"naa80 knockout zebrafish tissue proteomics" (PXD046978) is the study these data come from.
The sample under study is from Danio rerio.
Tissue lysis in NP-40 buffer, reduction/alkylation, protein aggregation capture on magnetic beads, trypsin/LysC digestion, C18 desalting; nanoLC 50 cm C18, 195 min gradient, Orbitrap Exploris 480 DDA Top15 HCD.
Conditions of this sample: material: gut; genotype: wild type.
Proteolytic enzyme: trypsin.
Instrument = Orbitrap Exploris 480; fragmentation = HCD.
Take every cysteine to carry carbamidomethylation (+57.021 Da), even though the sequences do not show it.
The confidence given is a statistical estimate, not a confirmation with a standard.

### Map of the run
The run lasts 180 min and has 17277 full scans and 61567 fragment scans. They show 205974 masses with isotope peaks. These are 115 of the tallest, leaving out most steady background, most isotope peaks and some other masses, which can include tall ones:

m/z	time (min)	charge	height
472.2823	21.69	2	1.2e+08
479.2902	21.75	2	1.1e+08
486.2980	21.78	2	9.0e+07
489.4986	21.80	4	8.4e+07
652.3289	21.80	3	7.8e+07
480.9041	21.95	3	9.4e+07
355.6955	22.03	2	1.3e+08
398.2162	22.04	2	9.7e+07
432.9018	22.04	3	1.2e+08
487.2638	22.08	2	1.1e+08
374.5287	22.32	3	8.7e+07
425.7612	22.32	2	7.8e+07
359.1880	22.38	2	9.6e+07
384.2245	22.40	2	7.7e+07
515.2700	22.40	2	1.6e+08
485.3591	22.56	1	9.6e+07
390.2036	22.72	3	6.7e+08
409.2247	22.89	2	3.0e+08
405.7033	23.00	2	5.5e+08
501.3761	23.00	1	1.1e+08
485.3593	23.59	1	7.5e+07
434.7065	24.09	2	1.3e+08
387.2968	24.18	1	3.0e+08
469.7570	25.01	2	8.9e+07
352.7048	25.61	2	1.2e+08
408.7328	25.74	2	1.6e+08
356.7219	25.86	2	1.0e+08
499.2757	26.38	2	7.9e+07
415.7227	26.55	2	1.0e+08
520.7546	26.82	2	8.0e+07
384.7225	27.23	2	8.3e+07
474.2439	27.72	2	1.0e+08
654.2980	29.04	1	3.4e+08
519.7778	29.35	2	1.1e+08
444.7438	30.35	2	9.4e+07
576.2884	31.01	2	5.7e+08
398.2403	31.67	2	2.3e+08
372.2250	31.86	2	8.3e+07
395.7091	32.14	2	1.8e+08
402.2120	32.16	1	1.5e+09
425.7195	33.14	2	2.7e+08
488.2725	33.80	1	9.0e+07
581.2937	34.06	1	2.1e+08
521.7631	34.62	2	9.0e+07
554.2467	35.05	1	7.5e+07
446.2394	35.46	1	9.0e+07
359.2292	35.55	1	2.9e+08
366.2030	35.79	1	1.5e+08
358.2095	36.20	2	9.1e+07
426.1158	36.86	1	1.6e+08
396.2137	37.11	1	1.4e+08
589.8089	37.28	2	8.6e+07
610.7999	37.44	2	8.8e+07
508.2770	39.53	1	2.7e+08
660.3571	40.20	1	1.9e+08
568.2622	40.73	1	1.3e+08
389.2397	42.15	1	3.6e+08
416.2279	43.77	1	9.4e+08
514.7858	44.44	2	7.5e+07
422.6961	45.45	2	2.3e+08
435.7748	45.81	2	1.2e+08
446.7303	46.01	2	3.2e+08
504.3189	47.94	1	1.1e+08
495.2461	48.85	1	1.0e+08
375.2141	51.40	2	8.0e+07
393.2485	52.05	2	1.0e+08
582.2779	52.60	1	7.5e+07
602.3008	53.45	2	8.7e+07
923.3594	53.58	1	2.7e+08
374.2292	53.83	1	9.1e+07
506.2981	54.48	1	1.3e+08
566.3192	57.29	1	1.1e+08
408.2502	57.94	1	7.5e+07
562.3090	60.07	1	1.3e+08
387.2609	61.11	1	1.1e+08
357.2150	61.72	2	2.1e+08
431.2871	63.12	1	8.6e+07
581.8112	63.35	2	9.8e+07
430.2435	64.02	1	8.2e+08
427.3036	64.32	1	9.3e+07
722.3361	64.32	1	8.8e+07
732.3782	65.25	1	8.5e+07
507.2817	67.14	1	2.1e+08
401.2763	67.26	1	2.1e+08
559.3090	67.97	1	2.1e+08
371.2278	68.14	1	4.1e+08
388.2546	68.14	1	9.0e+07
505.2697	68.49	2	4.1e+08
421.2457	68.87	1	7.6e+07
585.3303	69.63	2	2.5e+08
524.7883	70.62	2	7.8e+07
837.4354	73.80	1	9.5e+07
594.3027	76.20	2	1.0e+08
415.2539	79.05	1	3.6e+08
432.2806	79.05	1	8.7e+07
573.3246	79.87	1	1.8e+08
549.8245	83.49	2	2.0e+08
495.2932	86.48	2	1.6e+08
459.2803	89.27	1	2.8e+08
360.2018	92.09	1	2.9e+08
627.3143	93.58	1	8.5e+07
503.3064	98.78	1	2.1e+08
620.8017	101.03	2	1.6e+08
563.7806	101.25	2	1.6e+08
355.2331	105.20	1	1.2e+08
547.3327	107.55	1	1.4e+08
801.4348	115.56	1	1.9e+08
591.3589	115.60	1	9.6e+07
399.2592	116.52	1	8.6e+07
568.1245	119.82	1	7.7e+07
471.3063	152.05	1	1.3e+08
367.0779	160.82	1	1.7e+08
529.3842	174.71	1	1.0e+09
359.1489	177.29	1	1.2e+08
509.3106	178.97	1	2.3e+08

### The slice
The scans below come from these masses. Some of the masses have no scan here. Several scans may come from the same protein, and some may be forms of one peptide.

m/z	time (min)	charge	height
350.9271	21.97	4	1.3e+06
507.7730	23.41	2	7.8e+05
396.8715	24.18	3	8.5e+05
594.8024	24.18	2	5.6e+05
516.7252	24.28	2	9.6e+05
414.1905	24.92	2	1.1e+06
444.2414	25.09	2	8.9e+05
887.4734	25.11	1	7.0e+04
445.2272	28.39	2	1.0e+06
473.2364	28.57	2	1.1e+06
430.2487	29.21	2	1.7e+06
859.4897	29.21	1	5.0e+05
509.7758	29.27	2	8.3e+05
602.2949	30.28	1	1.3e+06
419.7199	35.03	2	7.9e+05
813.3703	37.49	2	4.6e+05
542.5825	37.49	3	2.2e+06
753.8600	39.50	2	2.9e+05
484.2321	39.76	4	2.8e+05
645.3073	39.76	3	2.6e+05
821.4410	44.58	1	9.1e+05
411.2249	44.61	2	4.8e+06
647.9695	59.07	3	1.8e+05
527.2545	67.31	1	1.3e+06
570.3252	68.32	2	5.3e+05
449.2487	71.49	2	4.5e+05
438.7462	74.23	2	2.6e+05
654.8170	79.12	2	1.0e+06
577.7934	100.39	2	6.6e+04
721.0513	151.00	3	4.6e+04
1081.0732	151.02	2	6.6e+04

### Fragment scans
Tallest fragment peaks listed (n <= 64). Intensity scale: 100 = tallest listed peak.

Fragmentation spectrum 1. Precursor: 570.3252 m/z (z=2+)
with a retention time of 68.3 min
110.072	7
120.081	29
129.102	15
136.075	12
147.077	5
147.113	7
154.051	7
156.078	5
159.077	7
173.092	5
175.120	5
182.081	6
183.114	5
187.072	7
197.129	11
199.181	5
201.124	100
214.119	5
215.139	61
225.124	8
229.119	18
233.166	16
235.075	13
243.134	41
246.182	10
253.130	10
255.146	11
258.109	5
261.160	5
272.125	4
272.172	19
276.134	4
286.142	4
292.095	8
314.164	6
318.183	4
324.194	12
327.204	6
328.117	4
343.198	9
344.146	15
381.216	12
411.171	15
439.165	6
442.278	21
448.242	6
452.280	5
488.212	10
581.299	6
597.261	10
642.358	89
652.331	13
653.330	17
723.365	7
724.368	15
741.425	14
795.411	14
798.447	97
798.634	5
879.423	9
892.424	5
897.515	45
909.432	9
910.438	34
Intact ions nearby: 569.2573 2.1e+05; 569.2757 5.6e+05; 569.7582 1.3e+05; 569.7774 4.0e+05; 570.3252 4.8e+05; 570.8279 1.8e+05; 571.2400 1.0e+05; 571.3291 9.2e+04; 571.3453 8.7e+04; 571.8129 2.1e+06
Assignment: ELVGVAEAVPR (confidence 99%)
Source protein: Angiotensin-converting enzyme (ace2, E7F9E5)
Peaks accounted for: y1 175.120, int. VP 197.129, a2 215.139, b2-H2O 225.124, b2 243.134, y2-NH3 255.146, int. AEA 272.125, y2 272.172, b3-H2O 324.194, int. VGVA 327.204, b4-H2O 381.216, y4 442.278, y6 642.358, y7 741.425, y8 798.447, y9 897.515

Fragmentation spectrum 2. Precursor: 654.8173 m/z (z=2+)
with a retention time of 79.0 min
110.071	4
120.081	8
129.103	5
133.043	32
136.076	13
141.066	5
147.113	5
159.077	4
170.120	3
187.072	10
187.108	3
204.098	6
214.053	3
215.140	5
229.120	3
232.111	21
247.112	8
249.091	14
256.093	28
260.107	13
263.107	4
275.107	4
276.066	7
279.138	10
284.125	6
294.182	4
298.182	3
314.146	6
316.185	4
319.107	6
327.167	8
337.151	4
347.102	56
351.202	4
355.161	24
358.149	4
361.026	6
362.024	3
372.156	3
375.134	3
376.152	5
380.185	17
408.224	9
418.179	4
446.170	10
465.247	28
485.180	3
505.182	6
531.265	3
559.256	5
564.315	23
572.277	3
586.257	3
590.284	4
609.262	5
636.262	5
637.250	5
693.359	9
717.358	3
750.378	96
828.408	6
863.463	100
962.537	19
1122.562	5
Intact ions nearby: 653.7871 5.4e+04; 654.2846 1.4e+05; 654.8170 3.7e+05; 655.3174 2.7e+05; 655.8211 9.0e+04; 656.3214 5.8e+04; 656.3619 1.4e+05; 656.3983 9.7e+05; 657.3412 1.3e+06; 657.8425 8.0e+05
Assignment: ADCVLGEVGGGFK (confidence 99%)
Source protein: Very long-chain specific acyl-CoA dehydrogenase, mitochondrial (acadvl, A0AB32TU96)
Peaks accounted for: immonium F 120.081, y1-H2O 129.103, immonium C(cam) 133.043, y1 147.113, a2 159.077, b2 187.072, int. EV 229.120, int. CV-CO 232.111, int. CV 260.107, int. DC 276.066, y2 294.182, a3 319.107, b3 347.102, y3 351.202, int. DCV 375.134, y4 408.224, a4 418.179, b4 446.170, y5 465.247, a5 531.265, b5 559.256, y6 564.315, y7 693.359, y8 750.378, y9 863.463, y10 962.537, y11 1122.562

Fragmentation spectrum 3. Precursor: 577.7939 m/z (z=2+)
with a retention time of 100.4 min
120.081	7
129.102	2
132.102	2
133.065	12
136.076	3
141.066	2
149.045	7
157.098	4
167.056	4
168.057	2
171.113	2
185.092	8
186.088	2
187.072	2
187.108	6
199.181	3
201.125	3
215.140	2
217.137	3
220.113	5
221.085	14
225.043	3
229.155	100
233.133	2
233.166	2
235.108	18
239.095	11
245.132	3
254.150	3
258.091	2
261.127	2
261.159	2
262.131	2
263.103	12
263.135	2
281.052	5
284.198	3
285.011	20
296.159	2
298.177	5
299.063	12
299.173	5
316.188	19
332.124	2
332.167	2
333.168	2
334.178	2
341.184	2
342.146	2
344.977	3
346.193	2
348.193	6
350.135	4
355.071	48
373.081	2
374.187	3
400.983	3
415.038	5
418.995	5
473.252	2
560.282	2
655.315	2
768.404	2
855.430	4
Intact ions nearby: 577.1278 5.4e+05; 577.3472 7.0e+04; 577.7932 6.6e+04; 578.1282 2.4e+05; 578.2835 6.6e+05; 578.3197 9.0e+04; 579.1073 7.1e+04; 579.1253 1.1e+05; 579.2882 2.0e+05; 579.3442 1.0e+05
Assignment: no confident match

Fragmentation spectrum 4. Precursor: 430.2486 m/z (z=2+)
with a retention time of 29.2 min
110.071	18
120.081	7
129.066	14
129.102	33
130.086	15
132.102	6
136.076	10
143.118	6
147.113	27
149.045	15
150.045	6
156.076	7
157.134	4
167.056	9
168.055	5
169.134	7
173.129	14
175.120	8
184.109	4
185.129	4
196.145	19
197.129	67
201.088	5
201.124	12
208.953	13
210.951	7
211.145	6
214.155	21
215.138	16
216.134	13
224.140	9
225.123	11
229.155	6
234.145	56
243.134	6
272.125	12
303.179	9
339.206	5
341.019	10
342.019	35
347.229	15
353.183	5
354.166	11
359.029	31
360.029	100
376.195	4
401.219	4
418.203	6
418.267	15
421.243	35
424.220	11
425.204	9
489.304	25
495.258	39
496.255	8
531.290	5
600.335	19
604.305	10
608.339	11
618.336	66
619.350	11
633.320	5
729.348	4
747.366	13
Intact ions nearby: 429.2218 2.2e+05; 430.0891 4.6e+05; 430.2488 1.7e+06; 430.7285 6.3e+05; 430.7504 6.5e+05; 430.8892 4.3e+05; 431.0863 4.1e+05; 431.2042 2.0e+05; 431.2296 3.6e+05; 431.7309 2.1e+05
Assignment: QIEAAISK (confidence 99%)
Source protein: Very long-chain specific acyl-CoA dehydrogenase, mitochondrial (acadvl, A0AB32TU96)
Peaks accounted for: y1-H2O 129.102, y1-NH3 130.086, y1 147.113, int. AI-CO 157.134, int. AI 185.129, int. EA 201.088, y4-NH3²⁺ 201.124, a2 214.155, int. IE-CO 215.138, y2-H2O 216.134, b2-H2O 224.140, b2-NH3 225.123, y2 234.145, int. IE 243.134, int. EAA 272.125, y3 347.229, b3-H2O 353.183, b3-NH3 354.166, y4 418.267, prec-H2O²⁺ 421.243, b4-H2O 424.220, b4-NH3 425.204, y5 489.304, b5-H2O 495.258, y6-H2O 600.335, b6-H2O 608.339

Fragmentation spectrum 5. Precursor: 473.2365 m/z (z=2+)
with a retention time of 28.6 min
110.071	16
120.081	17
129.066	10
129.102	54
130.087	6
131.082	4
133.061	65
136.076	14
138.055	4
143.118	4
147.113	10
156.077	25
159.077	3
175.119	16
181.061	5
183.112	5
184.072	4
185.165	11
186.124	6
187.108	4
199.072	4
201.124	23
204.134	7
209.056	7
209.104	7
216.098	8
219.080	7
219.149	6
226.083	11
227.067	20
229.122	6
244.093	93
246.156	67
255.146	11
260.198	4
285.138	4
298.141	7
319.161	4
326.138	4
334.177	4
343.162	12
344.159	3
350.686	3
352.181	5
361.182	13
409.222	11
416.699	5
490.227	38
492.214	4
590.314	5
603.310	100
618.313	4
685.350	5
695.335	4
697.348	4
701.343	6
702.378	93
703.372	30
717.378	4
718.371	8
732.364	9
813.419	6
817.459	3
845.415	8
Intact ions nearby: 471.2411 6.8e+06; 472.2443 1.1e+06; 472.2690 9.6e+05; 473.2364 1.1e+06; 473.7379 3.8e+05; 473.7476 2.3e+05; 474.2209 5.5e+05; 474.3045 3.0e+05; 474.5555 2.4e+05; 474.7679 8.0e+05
Assignment: DQVIEDAR (confidence 99%)
Source protein: Angiotensin-converting enzyme (ace2, E7F9E5)
Peaks accounted for: y1 175.119, a2 216.098, b2-H2O 226.083, b2-NH3 227.067, b2 244.093, y2 246.156, b3-NH3 326.138, b3 343.162, y3-NH3 344.159, y3 361.182, y4 490.227, y5 603.310, y6-NH3 685.350, y6 702.378, y7-NH3 813.419

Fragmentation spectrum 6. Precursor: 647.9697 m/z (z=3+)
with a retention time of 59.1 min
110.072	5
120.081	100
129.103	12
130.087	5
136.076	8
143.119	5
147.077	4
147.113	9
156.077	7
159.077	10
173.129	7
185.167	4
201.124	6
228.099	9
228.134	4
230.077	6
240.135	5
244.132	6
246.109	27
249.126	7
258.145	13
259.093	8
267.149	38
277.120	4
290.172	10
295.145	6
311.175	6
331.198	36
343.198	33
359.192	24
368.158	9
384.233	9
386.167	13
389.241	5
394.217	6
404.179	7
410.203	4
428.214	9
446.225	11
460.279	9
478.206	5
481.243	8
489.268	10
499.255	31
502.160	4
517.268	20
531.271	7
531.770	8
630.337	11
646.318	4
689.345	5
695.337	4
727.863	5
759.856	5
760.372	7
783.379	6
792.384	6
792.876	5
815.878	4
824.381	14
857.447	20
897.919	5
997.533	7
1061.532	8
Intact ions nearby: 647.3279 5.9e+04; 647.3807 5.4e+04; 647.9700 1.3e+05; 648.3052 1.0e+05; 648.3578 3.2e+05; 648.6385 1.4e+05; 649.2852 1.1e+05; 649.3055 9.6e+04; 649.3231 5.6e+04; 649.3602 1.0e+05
Assignment: FFEEVNDPM[Oxidation]KNDALEK (confidence 99%)
Source protein: Very long-chain specific acyl-CoA dehydrogenase, mitochondrial (acadvl, A0AB32TU96)
Peaks accounted for: immonium F 120.081, y1-H2O 129.103, y1-NH3 130.087, y1 147.113, y2-H2O 258.145, a2 267.149, b2 295.145, y3 389.241, y4 460.279, y9²⁺ 531.271, y9²⁺ 13C 531.770, y6 689.345, y12²⁺ 695.337, y13-CH4SO²⁺ 727.863, y13²⁺ 759.856, y14-CH4SO²⁺ 792.384, y14-NH3²⁺ 815.878, y14²⁺ 824.381, y15²⁺ 897.919, y9-CH4SO 997.533, y9 1061.532

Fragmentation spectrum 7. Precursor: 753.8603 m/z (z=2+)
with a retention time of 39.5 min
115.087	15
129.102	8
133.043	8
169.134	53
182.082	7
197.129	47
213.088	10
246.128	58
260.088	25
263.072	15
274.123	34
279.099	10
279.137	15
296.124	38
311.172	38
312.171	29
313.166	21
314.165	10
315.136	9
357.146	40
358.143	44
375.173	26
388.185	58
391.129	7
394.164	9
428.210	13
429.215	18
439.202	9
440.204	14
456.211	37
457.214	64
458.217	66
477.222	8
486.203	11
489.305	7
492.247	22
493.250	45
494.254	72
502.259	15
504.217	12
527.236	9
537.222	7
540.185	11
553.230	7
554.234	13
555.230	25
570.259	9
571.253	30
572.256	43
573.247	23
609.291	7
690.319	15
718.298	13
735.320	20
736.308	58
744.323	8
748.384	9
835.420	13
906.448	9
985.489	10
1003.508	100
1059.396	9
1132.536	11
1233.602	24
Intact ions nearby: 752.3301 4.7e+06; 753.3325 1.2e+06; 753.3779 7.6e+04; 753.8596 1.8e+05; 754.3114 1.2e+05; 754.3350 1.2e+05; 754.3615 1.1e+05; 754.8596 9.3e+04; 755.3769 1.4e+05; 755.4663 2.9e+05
Assignment: CLTEPASGSDAASIK (confidence 99%)
Source protein: Very long-chain specific acyl-CoA dehydrogenase, mitochondrial (acadvl, A0AB32TU96)
Peaks accounted for: y1-H2O 129.102, a1 133.043, a2 246.128, int. GSD 260.088, b2 274.123, b3 375.173, b4-H2O 486.203, y5 489.305, y11-H2O²⁺ 493.250, y11²⁺ 502.259, b4 504.217, y8 748.384, y9 835.420, y10 906.448, y11-H2O 985.489, y11 1003.508, y13 1233.602

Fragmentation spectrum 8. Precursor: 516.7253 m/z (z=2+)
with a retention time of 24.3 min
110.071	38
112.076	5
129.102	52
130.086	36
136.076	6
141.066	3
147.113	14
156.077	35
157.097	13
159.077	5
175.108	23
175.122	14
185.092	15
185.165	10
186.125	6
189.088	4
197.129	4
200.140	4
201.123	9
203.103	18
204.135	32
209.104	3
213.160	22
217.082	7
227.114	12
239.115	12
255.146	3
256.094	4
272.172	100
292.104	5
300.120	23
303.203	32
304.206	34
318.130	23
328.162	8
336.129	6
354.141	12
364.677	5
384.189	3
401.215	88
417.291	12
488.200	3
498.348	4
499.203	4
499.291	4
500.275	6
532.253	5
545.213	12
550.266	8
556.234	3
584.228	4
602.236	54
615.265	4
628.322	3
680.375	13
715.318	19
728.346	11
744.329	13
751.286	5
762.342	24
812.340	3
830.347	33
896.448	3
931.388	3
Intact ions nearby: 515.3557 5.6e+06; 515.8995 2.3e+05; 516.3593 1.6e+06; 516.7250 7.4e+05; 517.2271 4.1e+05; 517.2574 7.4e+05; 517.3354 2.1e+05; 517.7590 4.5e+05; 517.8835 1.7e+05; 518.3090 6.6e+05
Assignment: TTDLGGCTAH (confidence 99%)
Source protein: Lectin, mannose-binding 2-like b (lman2lb, Q08C89)
Peaks accounted for: immonium H 110.071, y1 156.077, a2 175.108, b2-H2O 185.092, b2 203.103, y2-H2O 209.104, y2 227.114, b3-H2O 300.120, b3 318.130, y3 328.162, y5 545.213, y6-H2O 584.228, y6 602.236, y7 715.318, y8-H2O 812.340, y8 830.347, y9 931.388

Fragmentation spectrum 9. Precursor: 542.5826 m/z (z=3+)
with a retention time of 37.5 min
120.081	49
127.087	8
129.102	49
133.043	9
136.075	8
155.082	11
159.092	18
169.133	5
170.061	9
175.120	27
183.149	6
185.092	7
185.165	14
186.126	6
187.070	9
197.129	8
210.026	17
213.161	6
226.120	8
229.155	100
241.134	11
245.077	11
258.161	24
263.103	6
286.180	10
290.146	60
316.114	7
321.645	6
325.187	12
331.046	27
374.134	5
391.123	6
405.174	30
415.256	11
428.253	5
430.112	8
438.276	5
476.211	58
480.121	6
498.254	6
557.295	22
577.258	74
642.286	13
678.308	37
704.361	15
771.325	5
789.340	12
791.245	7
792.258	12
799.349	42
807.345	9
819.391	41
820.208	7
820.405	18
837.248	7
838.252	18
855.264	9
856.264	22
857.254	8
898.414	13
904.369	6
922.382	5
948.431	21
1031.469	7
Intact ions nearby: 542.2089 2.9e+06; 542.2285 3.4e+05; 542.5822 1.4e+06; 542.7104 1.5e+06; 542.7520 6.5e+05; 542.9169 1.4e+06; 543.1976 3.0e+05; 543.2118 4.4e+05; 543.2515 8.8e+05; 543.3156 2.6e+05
Assignment: KLGEEFDETTADDR (confidence 99%)
Source protein: Fatty acid-binding protein 3, muscle and heart (fabp3, Q8UVG7)
Peaks accounted for: immonium F 120.081, y1 175.120, int. GE 187.070, int. DE 245.077, int. FD 263.103, y2 290.146, int. GEE 316.114, y3 405.174, b4 428.253, y4 476.211, b5 557.295, y5 577.258, y6 678.308, b6 704.361, y7-H2O 789.340, y7 807.345, b7 819.391, y8-H2O 904.369, y8 922.382, b8 948.431, b9-H2O 1031.469

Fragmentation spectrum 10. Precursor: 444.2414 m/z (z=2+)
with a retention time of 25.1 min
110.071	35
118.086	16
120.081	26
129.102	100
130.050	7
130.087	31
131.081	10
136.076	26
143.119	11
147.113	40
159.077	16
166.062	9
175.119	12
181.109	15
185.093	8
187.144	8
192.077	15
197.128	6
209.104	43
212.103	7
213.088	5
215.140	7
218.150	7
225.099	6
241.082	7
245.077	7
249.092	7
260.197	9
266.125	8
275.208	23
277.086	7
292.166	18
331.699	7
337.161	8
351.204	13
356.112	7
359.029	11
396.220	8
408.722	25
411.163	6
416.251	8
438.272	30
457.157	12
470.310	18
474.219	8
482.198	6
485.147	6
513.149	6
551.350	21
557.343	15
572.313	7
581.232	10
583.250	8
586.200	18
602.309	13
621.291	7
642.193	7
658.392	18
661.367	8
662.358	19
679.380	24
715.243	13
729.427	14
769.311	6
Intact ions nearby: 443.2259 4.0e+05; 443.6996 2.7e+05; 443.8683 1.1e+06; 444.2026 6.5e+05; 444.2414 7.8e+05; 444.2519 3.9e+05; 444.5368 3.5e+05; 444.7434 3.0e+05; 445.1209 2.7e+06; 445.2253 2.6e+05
Assignment: AHQSIGFK (confidence 98%)
Source protein: Very long-chain specific acyl-CoA dehydrogenase, mitochondrial (acadvl, A0AB32TU96)
Peaks accounted for: immonium H 110.071, immonium F 120.081, y1-H2O 129.102, y1-NH3 130.087, y1 147.113, a2 181.109, b2 209.104, b3 337.161, y3 351.204, y7²⁺ 408.722, y6-H2O 661.367, y6-NH3 662.358, y6 679.380

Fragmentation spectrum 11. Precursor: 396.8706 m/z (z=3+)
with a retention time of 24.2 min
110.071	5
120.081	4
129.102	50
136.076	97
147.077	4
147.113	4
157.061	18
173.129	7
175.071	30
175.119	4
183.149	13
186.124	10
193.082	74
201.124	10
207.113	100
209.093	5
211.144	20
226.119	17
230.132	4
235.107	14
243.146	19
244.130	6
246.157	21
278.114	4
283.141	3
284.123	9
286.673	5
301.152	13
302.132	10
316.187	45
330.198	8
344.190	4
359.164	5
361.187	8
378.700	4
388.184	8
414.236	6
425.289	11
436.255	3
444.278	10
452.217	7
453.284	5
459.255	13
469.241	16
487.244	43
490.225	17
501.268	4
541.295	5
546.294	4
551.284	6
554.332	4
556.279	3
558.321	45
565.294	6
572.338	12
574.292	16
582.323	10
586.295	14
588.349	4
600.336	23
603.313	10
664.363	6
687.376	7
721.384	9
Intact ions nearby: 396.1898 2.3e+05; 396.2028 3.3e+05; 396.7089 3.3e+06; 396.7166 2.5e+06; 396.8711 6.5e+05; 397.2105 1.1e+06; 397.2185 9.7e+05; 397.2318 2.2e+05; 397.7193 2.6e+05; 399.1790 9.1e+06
Against scan 5, this peptide measures about 243.13 Da heavier. Recurring here: that scan's y1, y2, y3, y4 and y5. Shifted by that mass: scan 5's b3 to 586.295 (b5 here).
Assignment: SRDQVIEDAR (confidence 80%)
Source protein: Angiotensin-converting enzyme (ace2, E7F9E5), if the peptide is right
Peaks accounted for: y1 175.119, b4-H2O²⁺ 235.107, y2 246.157, b3 359.164, y3 361.187, y4 490.225, y9²⁺ 551.284, b5 586.295, y5 603.313

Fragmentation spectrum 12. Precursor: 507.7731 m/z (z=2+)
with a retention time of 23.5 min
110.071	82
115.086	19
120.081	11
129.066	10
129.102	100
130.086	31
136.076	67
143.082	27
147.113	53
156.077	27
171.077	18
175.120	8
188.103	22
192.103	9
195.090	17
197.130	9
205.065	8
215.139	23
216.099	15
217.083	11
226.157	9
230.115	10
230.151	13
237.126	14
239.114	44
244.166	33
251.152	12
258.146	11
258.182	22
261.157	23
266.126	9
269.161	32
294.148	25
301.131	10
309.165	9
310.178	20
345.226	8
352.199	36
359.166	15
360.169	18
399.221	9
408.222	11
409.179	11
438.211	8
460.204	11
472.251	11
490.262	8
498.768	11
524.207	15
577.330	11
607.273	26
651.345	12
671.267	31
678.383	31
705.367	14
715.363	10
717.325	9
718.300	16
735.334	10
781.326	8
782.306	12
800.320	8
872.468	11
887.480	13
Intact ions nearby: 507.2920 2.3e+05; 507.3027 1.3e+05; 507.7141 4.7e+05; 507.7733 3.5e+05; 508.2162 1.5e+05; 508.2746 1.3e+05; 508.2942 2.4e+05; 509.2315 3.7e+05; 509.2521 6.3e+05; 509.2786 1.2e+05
Assignment: AAGHTGPLYK (confidence 99%)
Source protein: Angiotensin-converting enzyme (ace2, E7F9E5)
Peaks accounted for: immonium H 110.071, a2 115.086, y1-H2O 129.102, y1-NH3 130.086, immonium Y 136.076, b2 143.082, y1 147.113, b6-H2O²⁺ 239.114, int. AGH 266.126, y2 310.178, y7-H2O²⁺ 399.221, y7²⁺ 408.222, b5 438.211, y9²⁺ 472.251, prec-H2O²⁺ 498.768, y5 577.330, y6 678.383, b8 705.367, y8 872.468

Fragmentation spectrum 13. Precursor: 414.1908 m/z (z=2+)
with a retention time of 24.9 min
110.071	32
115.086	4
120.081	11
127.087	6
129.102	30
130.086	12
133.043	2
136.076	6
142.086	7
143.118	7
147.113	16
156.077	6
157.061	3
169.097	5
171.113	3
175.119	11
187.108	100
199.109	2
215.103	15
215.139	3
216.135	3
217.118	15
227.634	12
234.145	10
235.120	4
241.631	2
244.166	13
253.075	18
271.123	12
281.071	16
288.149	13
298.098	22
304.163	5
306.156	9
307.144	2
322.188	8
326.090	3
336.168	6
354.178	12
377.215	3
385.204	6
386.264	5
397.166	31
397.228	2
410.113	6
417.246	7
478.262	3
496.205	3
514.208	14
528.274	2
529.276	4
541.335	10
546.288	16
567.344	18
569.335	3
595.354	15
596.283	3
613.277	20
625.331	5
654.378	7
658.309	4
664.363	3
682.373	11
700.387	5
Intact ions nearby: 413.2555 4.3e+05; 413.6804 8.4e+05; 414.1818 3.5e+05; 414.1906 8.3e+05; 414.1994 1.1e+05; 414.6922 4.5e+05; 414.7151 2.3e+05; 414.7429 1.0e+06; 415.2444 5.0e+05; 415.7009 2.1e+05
Assignment: DVVCHPT (confidence 95%)
Source protein: Angiotensin-converting enzyme (ace2, E7F9E5)
Peaks accounted for: immonium H 110.071, immonium C(cam) 133.043, a2 187.108, y2-H2O 199.109, b2 215.103, y2 217.118, y5²⁺ 307.144, y3-H2O 336.168, y3 354.178, int. VCH 397.166, y4 514.208, y5 613.277

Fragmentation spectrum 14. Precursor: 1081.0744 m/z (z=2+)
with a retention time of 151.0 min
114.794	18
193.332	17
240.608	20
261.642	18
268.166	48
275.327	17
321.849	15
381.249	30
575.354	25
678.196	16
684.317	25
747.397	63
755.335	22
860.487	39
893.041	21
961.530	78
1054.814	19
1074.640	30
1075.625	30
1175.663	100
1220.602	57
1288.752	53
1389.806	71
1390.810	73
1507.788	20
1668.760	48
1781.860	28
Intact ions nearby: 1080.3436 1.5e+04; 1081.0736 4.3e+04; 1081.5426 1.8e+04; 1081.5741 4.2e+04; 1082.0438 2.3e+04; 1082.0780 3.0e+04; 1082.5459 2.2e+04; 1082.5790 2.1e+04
Assignment: EVSDNNLTLTLTLGDIVSTR (confidence 90%)
Source protein: Fatty acid-binding protein 3, muscle and heart (fabp3, Q8UVG7)
Peaks accounted for: y5 575.354, y7 747.397, b7-NH3 755.335, y8 860.487, y9 961.530, y11 1175.663, y12 1288.752, y13 1389.806, y13 13C 1390.810

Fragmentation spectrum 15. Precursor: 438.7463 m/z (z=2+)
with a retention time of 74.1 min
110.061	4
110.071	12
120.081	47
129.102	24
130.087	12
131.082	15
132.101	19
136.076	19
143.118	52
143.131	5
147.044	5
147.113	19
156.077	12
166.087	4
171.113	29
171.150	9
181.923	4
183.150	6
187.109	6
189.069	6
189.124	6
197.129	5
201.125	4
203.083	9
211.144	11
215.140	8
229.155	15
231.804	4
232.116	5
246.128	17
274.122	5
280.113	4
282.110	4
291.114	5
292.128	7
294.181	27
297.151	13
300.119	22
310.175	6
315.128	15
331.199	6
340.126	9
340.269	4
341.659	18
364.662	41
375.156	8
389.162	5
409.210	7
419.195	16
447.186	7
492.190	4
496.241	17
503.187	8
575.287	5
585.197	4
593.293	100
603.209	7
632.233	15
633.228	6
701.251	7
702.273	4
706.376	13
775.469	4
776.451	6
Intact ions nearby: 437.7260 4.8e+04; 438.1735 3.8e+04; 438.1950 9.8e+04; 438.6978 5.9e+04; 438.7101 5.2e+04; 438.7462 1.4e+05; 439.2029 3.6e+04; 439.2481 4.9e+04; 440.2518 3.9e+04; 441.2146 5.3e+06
Assignment: GLLPSDFK (confidence 99%)
Source protein: Angiotensin-converting enzyme (ace2, E7F9E5)
Peaks accounted for: immonium F 120.081, y1-H2O 129.102, y1-NH3 130.087, a2 143.118, y1 147.113, b2 171.113, int. LP-CO 183.150, int. LP 211.144, int. PSD-H2O 282.110, y2 294.181, y5²⁺ 297.151, int. PSD 300.119, y3 409.210, int. PSDF 447.186, y4 496.241, y5-H2O 575.287, y5 593.293, y6 706.376

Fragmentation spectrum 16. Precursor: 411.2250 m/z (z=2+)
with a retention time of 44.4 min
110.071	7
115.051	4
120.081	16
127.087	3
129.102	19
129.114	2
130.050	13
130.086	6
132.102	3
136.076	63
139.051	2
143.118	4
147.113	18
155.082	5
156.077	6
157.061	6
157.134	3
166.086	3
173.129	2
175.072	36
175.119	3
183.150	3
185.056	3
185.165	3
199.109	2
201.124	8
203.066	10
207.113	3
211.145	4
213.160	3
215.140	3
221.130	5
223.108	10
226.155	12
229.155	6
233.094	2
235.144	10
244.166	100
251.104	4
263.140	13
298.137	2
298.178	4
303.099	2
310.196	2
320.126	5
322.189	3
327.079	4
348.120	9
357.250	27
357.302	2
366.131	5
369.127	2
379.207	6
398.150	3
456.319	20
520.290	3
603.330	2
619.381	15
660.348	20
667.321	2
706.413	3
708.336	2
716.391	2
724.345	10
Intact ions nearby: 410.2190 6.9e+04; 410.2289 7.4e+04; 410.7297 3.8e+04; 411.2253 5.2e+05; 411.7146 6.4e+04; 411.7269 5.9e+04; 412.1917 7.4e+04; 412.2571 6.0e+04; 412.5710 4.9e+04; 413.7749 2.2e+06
Assignment: DSYVLPK (confidence 99%)
Source protein: 40S ribosomal protein S26 (rps26l, Q6PBZ2)
Peaks accounted for: y1-H2O 129.102, y1-NH3 130.086, immonium Y 136.076, y1 147.113, a2 175.072, int. LP-CO 183.150, b2-H2O 185.056, int. VL-CO 185.165, b2 203.066, int. LP 211.145, int. VL 213.160, int. SY-CO 223.108, y2-H2O 226.155, int. SY-H2O 233.094, int. YV-CO 235.144, y2 244.166, int. SY 251.104, int. YV 263.140, y5²⁺ 310.196, b3-H2O 348.120, y3 357.250, b3 366.131, y4 456.319, y5 619.381, y6 706.413

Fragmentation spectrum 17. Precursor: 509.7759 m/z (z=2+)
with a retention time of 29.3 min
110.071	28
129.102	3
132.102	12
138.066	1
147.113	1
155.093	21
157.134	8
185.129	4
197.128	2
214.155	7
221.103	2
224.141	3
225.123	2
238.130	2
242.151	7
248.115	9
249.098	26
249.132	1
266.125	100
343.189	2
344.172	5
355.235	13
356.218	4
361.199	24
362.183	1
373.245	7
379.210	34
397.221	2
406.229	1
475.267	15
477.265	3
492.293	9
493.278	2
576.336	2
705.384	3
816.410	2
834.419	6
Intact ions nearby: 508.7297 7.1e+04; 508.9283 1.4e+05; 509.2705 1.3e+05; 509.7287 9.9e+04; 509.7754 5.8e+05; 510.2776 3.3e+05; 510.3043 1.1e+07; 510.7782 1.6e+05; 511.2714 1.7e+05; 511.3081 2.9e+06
Assignment: ALEEVAGTTK (confidence 90%)
Source protein: Angiotensin-converting enzyme (ace2, E7F9E5)
Peaks accounted for: y1-H2O 129.102, y1 147.113, a2 157.134, b2 185.129, y4 406.229, y5 477.265, y6 576.336, y7 705.384, y8-H2O 816.410, y8 834.419

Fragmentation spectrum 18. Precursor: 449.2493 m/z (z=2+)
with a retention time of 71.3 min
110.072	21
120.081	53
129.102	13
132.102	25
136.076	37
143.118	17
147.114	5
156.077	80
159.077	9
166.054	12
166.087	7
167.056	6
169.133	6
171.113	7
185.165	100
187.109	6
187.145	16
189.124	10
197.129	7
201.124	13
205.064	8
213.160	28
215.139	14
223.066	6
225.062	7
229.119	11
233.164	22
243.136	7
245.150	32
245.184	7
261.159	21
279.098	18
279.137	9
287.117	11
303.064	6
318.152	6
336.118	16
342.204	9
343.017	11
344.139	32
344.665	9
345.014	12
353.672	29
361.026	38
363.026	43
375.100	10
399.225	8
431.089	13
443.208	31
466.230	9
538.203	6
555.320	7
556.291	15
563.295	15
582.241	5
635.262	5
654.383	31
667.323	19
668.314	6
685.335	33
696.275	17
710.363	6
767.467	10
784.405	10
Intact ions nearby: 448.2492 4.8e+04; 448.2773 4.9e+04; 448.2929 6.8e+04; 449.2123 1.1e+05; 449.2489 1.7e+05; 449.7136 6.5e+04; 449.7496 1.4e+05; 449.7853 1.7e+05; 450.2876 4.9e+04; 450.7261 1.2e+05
Assignment: LVEIVGMH (confidence 99%)
Source protein: Very long-chain specific acyl-CoA dehydrogenase, mitochondrial (acadvl, A0AB32TU96)
Peaks accounted for: immonium H 110.072, y1 156.077, a2 185.165, b2 213.160, y2 287.117, b3 342.204, y3 344.139, int. EIVG 399.225, y4 443.208, y5 556.291, y6-H2O 667.323, y6 685.335, y7 784.405

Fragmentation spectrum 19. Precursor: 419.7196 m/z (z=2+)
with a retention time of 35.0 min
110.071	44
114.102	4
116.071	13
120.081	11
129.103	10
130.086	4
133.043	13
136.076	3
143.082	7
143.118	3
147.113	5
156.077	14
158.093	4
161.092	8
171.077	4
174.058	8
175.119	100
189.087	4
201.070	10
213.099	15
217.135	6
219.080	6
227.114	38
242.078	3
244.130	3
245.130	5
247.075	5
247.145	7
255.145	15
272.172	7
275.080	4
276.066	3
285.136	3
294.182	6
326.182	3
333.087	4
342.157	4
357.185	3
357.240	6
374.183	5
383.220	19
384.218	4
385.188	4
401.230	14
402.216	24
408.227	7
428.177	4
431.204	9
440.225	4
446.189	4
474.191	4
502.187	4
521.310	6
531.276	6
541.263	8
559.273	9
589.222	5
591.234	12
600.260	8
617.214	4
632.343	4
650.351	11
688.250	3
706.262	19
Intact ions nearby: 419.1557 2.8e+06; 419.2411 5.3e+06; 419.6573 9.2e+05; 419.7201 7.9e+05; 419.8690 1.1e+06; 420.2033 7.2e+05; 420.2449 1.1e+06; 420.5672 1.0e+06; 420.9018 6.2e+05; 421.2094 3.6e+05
Assignment: STEINFK (confidence 85%)
Source protein: Fatty acid-binding protein 3, muscle and heart (fabp3, Q8UVG7)
Peaks accounted for: immonium F 120.081, y1-H2O 129.103, y1-NH3 130.086, y1 147.113, a2 161.092, b2-H2O 171.077, b2 189.087, y2 294.182, y3 408.227, y4 521.310, y5-H2O 632.343, y5 650.351

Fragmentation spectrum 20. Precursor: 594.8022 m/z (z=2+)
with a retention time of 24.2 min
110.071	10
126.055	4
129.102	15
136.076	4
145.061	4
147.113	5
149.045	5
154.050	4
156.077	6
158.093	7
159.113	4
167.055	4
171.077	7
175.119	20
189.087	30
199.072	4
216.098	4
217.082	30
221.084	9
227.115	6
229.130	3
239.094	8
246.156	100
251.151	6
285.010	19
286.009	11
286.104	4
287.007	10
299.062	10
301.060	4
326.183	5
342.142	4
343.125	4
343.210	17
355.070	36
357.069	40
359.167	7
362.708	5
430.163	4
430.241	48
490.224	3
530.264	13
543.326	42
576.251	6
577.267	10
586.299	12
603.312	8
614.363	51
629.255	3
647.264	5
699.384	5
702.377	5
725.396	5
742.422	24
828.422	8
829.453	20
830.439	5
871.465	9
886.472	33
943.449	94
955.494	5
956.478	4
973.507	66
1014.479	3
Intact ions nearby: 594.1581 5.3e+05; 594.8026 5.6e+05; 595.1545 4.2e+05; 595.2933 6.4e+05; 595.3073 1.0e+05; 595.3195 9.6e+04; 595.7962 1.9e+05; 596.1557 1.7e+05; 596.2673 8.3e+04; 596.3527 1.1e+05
Against scan 5, this peptide measures about 243.13 Da heavier. The peaks in common include that scan's y1, y2, y4, y5 and y6. Moved by the same mass: that scan's b3 to 586.299 (b5 here).
Assignment: SRDQVIEDAR (confidence 99%)
Source protein: Angiotensin-converting enzyme (ace2, E7F9E5)
Peaks accounted for: y1-NH3 158.093, y1 175.119, b2-NH3 227.115, y2-NH3 229.130, y2 246.156, b3-NH3 342.142, b3 359.167, y4 490.224, b5 586.299, y5 603.312, b6 699.384, y6 702.377, b7 828.422, y7 830.439, b8 943.449, b9 1014.479

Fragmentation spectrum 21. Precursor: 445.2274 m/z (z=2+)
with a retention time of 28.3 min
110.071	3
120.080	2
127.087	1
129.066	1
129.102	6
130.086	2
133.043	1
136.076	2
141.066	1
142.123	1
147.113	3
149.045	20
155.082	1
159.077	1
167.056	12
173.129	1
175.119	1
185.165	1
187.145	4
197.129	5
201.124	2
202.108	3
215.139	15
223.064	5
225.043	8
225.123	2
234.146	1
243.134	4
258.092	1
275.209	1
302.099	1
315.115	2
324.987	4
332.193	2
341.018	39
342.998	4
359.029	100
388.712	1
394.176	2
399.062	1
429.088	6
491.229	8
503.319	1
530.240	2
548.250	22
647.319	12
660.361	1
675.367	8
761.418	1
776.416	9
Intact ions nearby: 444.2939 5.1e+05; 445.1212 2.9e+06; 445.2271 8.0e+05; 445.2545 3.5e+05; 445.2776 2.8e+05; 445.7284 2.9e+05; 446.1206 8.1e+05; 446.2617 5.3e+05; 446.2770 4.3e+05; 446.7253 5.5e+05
Assignment: ELVGPCSK (confidence 95%)
Source protein: Very long-chain specific acyl-CoA dehydrogenase, mitochondrial (acadvl, A0AB32TU96)
Peaks accounted for: y1-H2O 129.102, y1-NH3 130.086, immonium C(cam) 133.043, y1 147.113, a2 215.139, b2-H2O 225.123, y2 234.146, b2 243.134, int. GPC 315.115, y3 394.176, y4 491.229, y5-H2O 530.240, y5 548.250, y6 647.319

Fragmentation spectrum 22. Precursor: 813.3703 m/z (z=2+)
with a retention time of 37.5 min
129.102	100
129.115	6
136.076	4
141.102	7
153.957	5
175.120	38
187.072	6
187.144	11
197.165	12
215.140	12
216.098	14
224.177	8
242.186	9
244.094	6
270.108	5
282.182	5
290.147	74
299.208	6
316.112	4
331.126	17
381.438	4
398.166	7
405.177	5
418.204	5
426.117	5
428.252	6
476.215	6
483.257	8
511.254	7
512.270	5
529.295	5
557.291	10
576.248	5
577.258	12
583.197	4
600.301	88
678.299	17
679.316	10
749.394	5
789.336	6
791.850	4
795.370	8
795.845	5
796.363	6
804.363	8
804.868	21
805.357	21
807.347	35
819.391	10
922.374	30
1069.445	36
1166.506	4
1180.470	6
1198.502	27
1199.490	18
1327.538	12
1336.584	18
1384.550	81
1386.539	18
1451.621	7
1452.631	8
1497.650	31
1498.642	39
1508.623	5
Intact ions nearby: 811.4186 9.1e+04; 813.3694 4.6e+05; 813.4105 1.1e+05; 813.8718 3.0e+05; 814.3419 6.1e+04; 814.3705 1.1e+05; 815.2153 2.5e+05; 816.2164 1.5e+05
The same neutral mass as scan 9, in a different charge state and at about the same time. Shared peaks include that scan's y1, y2, y3, y4, y5, y6, y7 and y8.
Assignment: KLGEEFDETTADDR (confidence 99%)
Source protein: Fatty acid-binding protein 3, muscle and heart (fabp3, Q8UVG7)
Peaks accounted for: immonium R 129.115, y1 175.120, int. GE 187.072, b2-H2O 224.177, b2 242.186, b3-NH3 282.182, y2 290.147, b3 299.208, y3 405.177, b4 428.252, y4 476.215, a5 529.295, b5 557.291, y5 577.258, y6 678.299, y7-H2O 789.336, prec-H2O²⁺ 804.363, prec-NH3²⁺ 804.868, y7 807.347, b7 819.391, y8 922.374, y9 1069.445, y10-H2O 1180.470, y10 1198.502, y11 1327.538, b12 1336.584, y12 1384.550, b13 1451.621, b13 13C 1452.631, y13 1497.650, y13 13C 1498.642

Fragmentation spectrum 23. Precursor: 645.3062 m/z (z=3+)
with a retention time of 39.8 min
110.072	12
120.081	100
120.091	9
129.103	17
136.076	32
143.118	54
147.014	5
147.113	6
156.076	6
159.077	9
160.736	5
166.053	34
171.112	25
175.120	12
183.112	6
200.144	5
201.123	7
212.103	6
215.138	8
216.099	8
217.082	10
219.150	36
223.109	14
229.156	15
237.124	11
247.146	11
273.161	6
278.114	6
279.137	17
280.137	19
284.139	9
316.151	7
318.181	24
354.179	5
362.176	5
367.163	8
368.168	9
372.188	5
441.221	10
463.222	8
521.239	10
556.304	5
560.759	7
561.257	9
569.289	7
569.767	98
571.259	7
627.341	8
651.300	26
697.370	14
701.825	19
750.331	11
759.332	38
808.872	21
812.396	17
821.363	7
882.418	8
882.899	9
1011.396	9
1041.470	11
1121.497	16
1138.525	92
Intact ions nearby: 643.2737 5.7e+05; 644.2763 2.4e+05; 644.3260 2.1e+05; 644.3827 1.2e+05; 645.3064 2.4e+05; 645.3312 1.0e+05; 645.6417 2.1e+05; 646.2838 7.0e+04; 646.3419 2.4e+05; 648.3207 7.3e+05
Assignment: GIFVDTYPNDDKQHER (confidence 99%)
Source protein: Lectin, mannose-binding 2-like b (lman2lb, Q08C89)
Peaks accounted for: immonium H 110.072, immonium F 120.081, immonium Y 136.076, a2 143.118, b2 171.112, y1 175.120, int. PN 212.103, int. DT 217.082, int. FV-CO 219.150, int. FV 247.146, int. VDT 316.151, b3 318.181, int. DKQ 372.188, y3 441.221, int. FVDT 463.222, y8²⁺ 521.239, y9-H2O²⁺ 560.759, y9-NH3²⁺ 561.257, y4 569.289, y9²⁺ 569.767, y10²⁺ 651.300, y5 697.370, y11²⁺ 701.825, y12-H2O²⁺ 750.331, y12²⁺ 759.332, y13²⁺ 808.872, y6 812.396, y14²⁺ 882.418, y8 1041.470, y9-NH3 1121.497, y9 1138.525

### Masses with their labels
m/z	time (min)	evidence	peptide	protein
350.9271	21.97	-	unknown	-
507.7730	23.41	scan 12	AAGHTGPLYK	ace2
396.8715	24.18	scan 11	SRDQVIEDAR (uncertain)	ace2, if the peptide is right
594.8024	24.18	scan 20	SRDQVIEDAR	ace2
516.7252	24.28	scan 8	TTDLGGCTAH	lman2lb
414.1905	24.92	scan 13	DVVCHPT	ace2
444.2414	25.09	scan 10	AHQSIGFK	acadvl
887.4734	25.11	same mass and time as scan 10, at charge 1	AHQSIGFK	acadvl
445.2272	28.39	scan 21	ELVGPCSK	acadvl
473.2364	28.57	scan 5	DQVIEDAR	ace2
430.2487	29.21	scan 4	QIEAAISK	acadvl
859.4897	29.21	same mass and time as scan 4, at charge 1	QIEAAISK	acadvl
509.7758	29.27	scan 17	ALEEVAGTTK	ace2
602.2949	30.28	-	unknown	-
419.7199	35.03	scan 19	STEINFK	fabp3
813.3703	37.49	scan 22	KLGEEFDETTADDR	fabp3
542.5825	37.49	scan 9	KLGEEFDETTADDR	fabp3
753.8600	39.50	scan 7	CLTEPASGSDAASIK	acadvl
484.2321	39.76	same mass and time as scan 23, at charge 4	GIFVDTYPNDDKQHER	lman2lb
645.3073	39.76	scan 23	GIFVDTYPNDDKQHER	lman2lb
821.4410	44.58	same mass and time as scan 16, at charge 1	DSYVLPK	rps26l
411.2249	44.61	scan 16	DSYVLPK	rps26l
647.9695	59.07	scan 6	FFEEVNDPM[Oxidation]KNDALEK	acadvl
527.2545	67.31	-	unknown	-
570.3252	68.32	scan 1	ELVGVAEAVPR	ace2
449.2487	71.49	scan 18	LVEIVGMH	acadvl
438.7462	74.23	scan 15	GLLPSDFK	ace2
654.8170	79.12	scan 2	ADCVLGEVGGGFK	acadvl
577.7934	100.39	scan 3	unknown	-
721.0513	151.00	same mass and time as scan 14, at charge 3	EVSDNNLTLTLTLGDIVSTR	fabp3
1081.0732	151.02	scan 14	EVSDNNLTLTLTLGDIVSTR	fabp3

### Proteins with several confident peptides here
- Scans 1, 5, 12, 13, 15, 17 and 20: 7 peptides of Angiotensin-converting enzyme (ace2, E7F9E5). These scans cover residues 217-226, 339-345, 421-428, 482-492, 531-540 and 568-577 of its 818 residues. Scan 11 may belong here too.
- Scans 2, 4, 6, 7, 10, 18 and 21: 7 peptides of Very long-chain specific acyl-CoA dehydrogenase, mitochondrial (acadvl, A0AB32TU96). These scans cover residues 109-132, 168-175, 185-192, 220-234, 324-336 and 417-424 of its 659 residues.
- Scans 8 and 23: 2 peptides of Lectin, mannose-binding 2-like b (lman2lb, Q08C89). These scans cover residues 161-176 and 200-209 of its 354 residues.
- Scans 9, 14, 19 and 22: 3 peptides of Fatty acid-binding protein 3, muscle and heart (fabp3, Q8UVG7). These scans cover residues 60-79 and 108-127 of its 133 residues.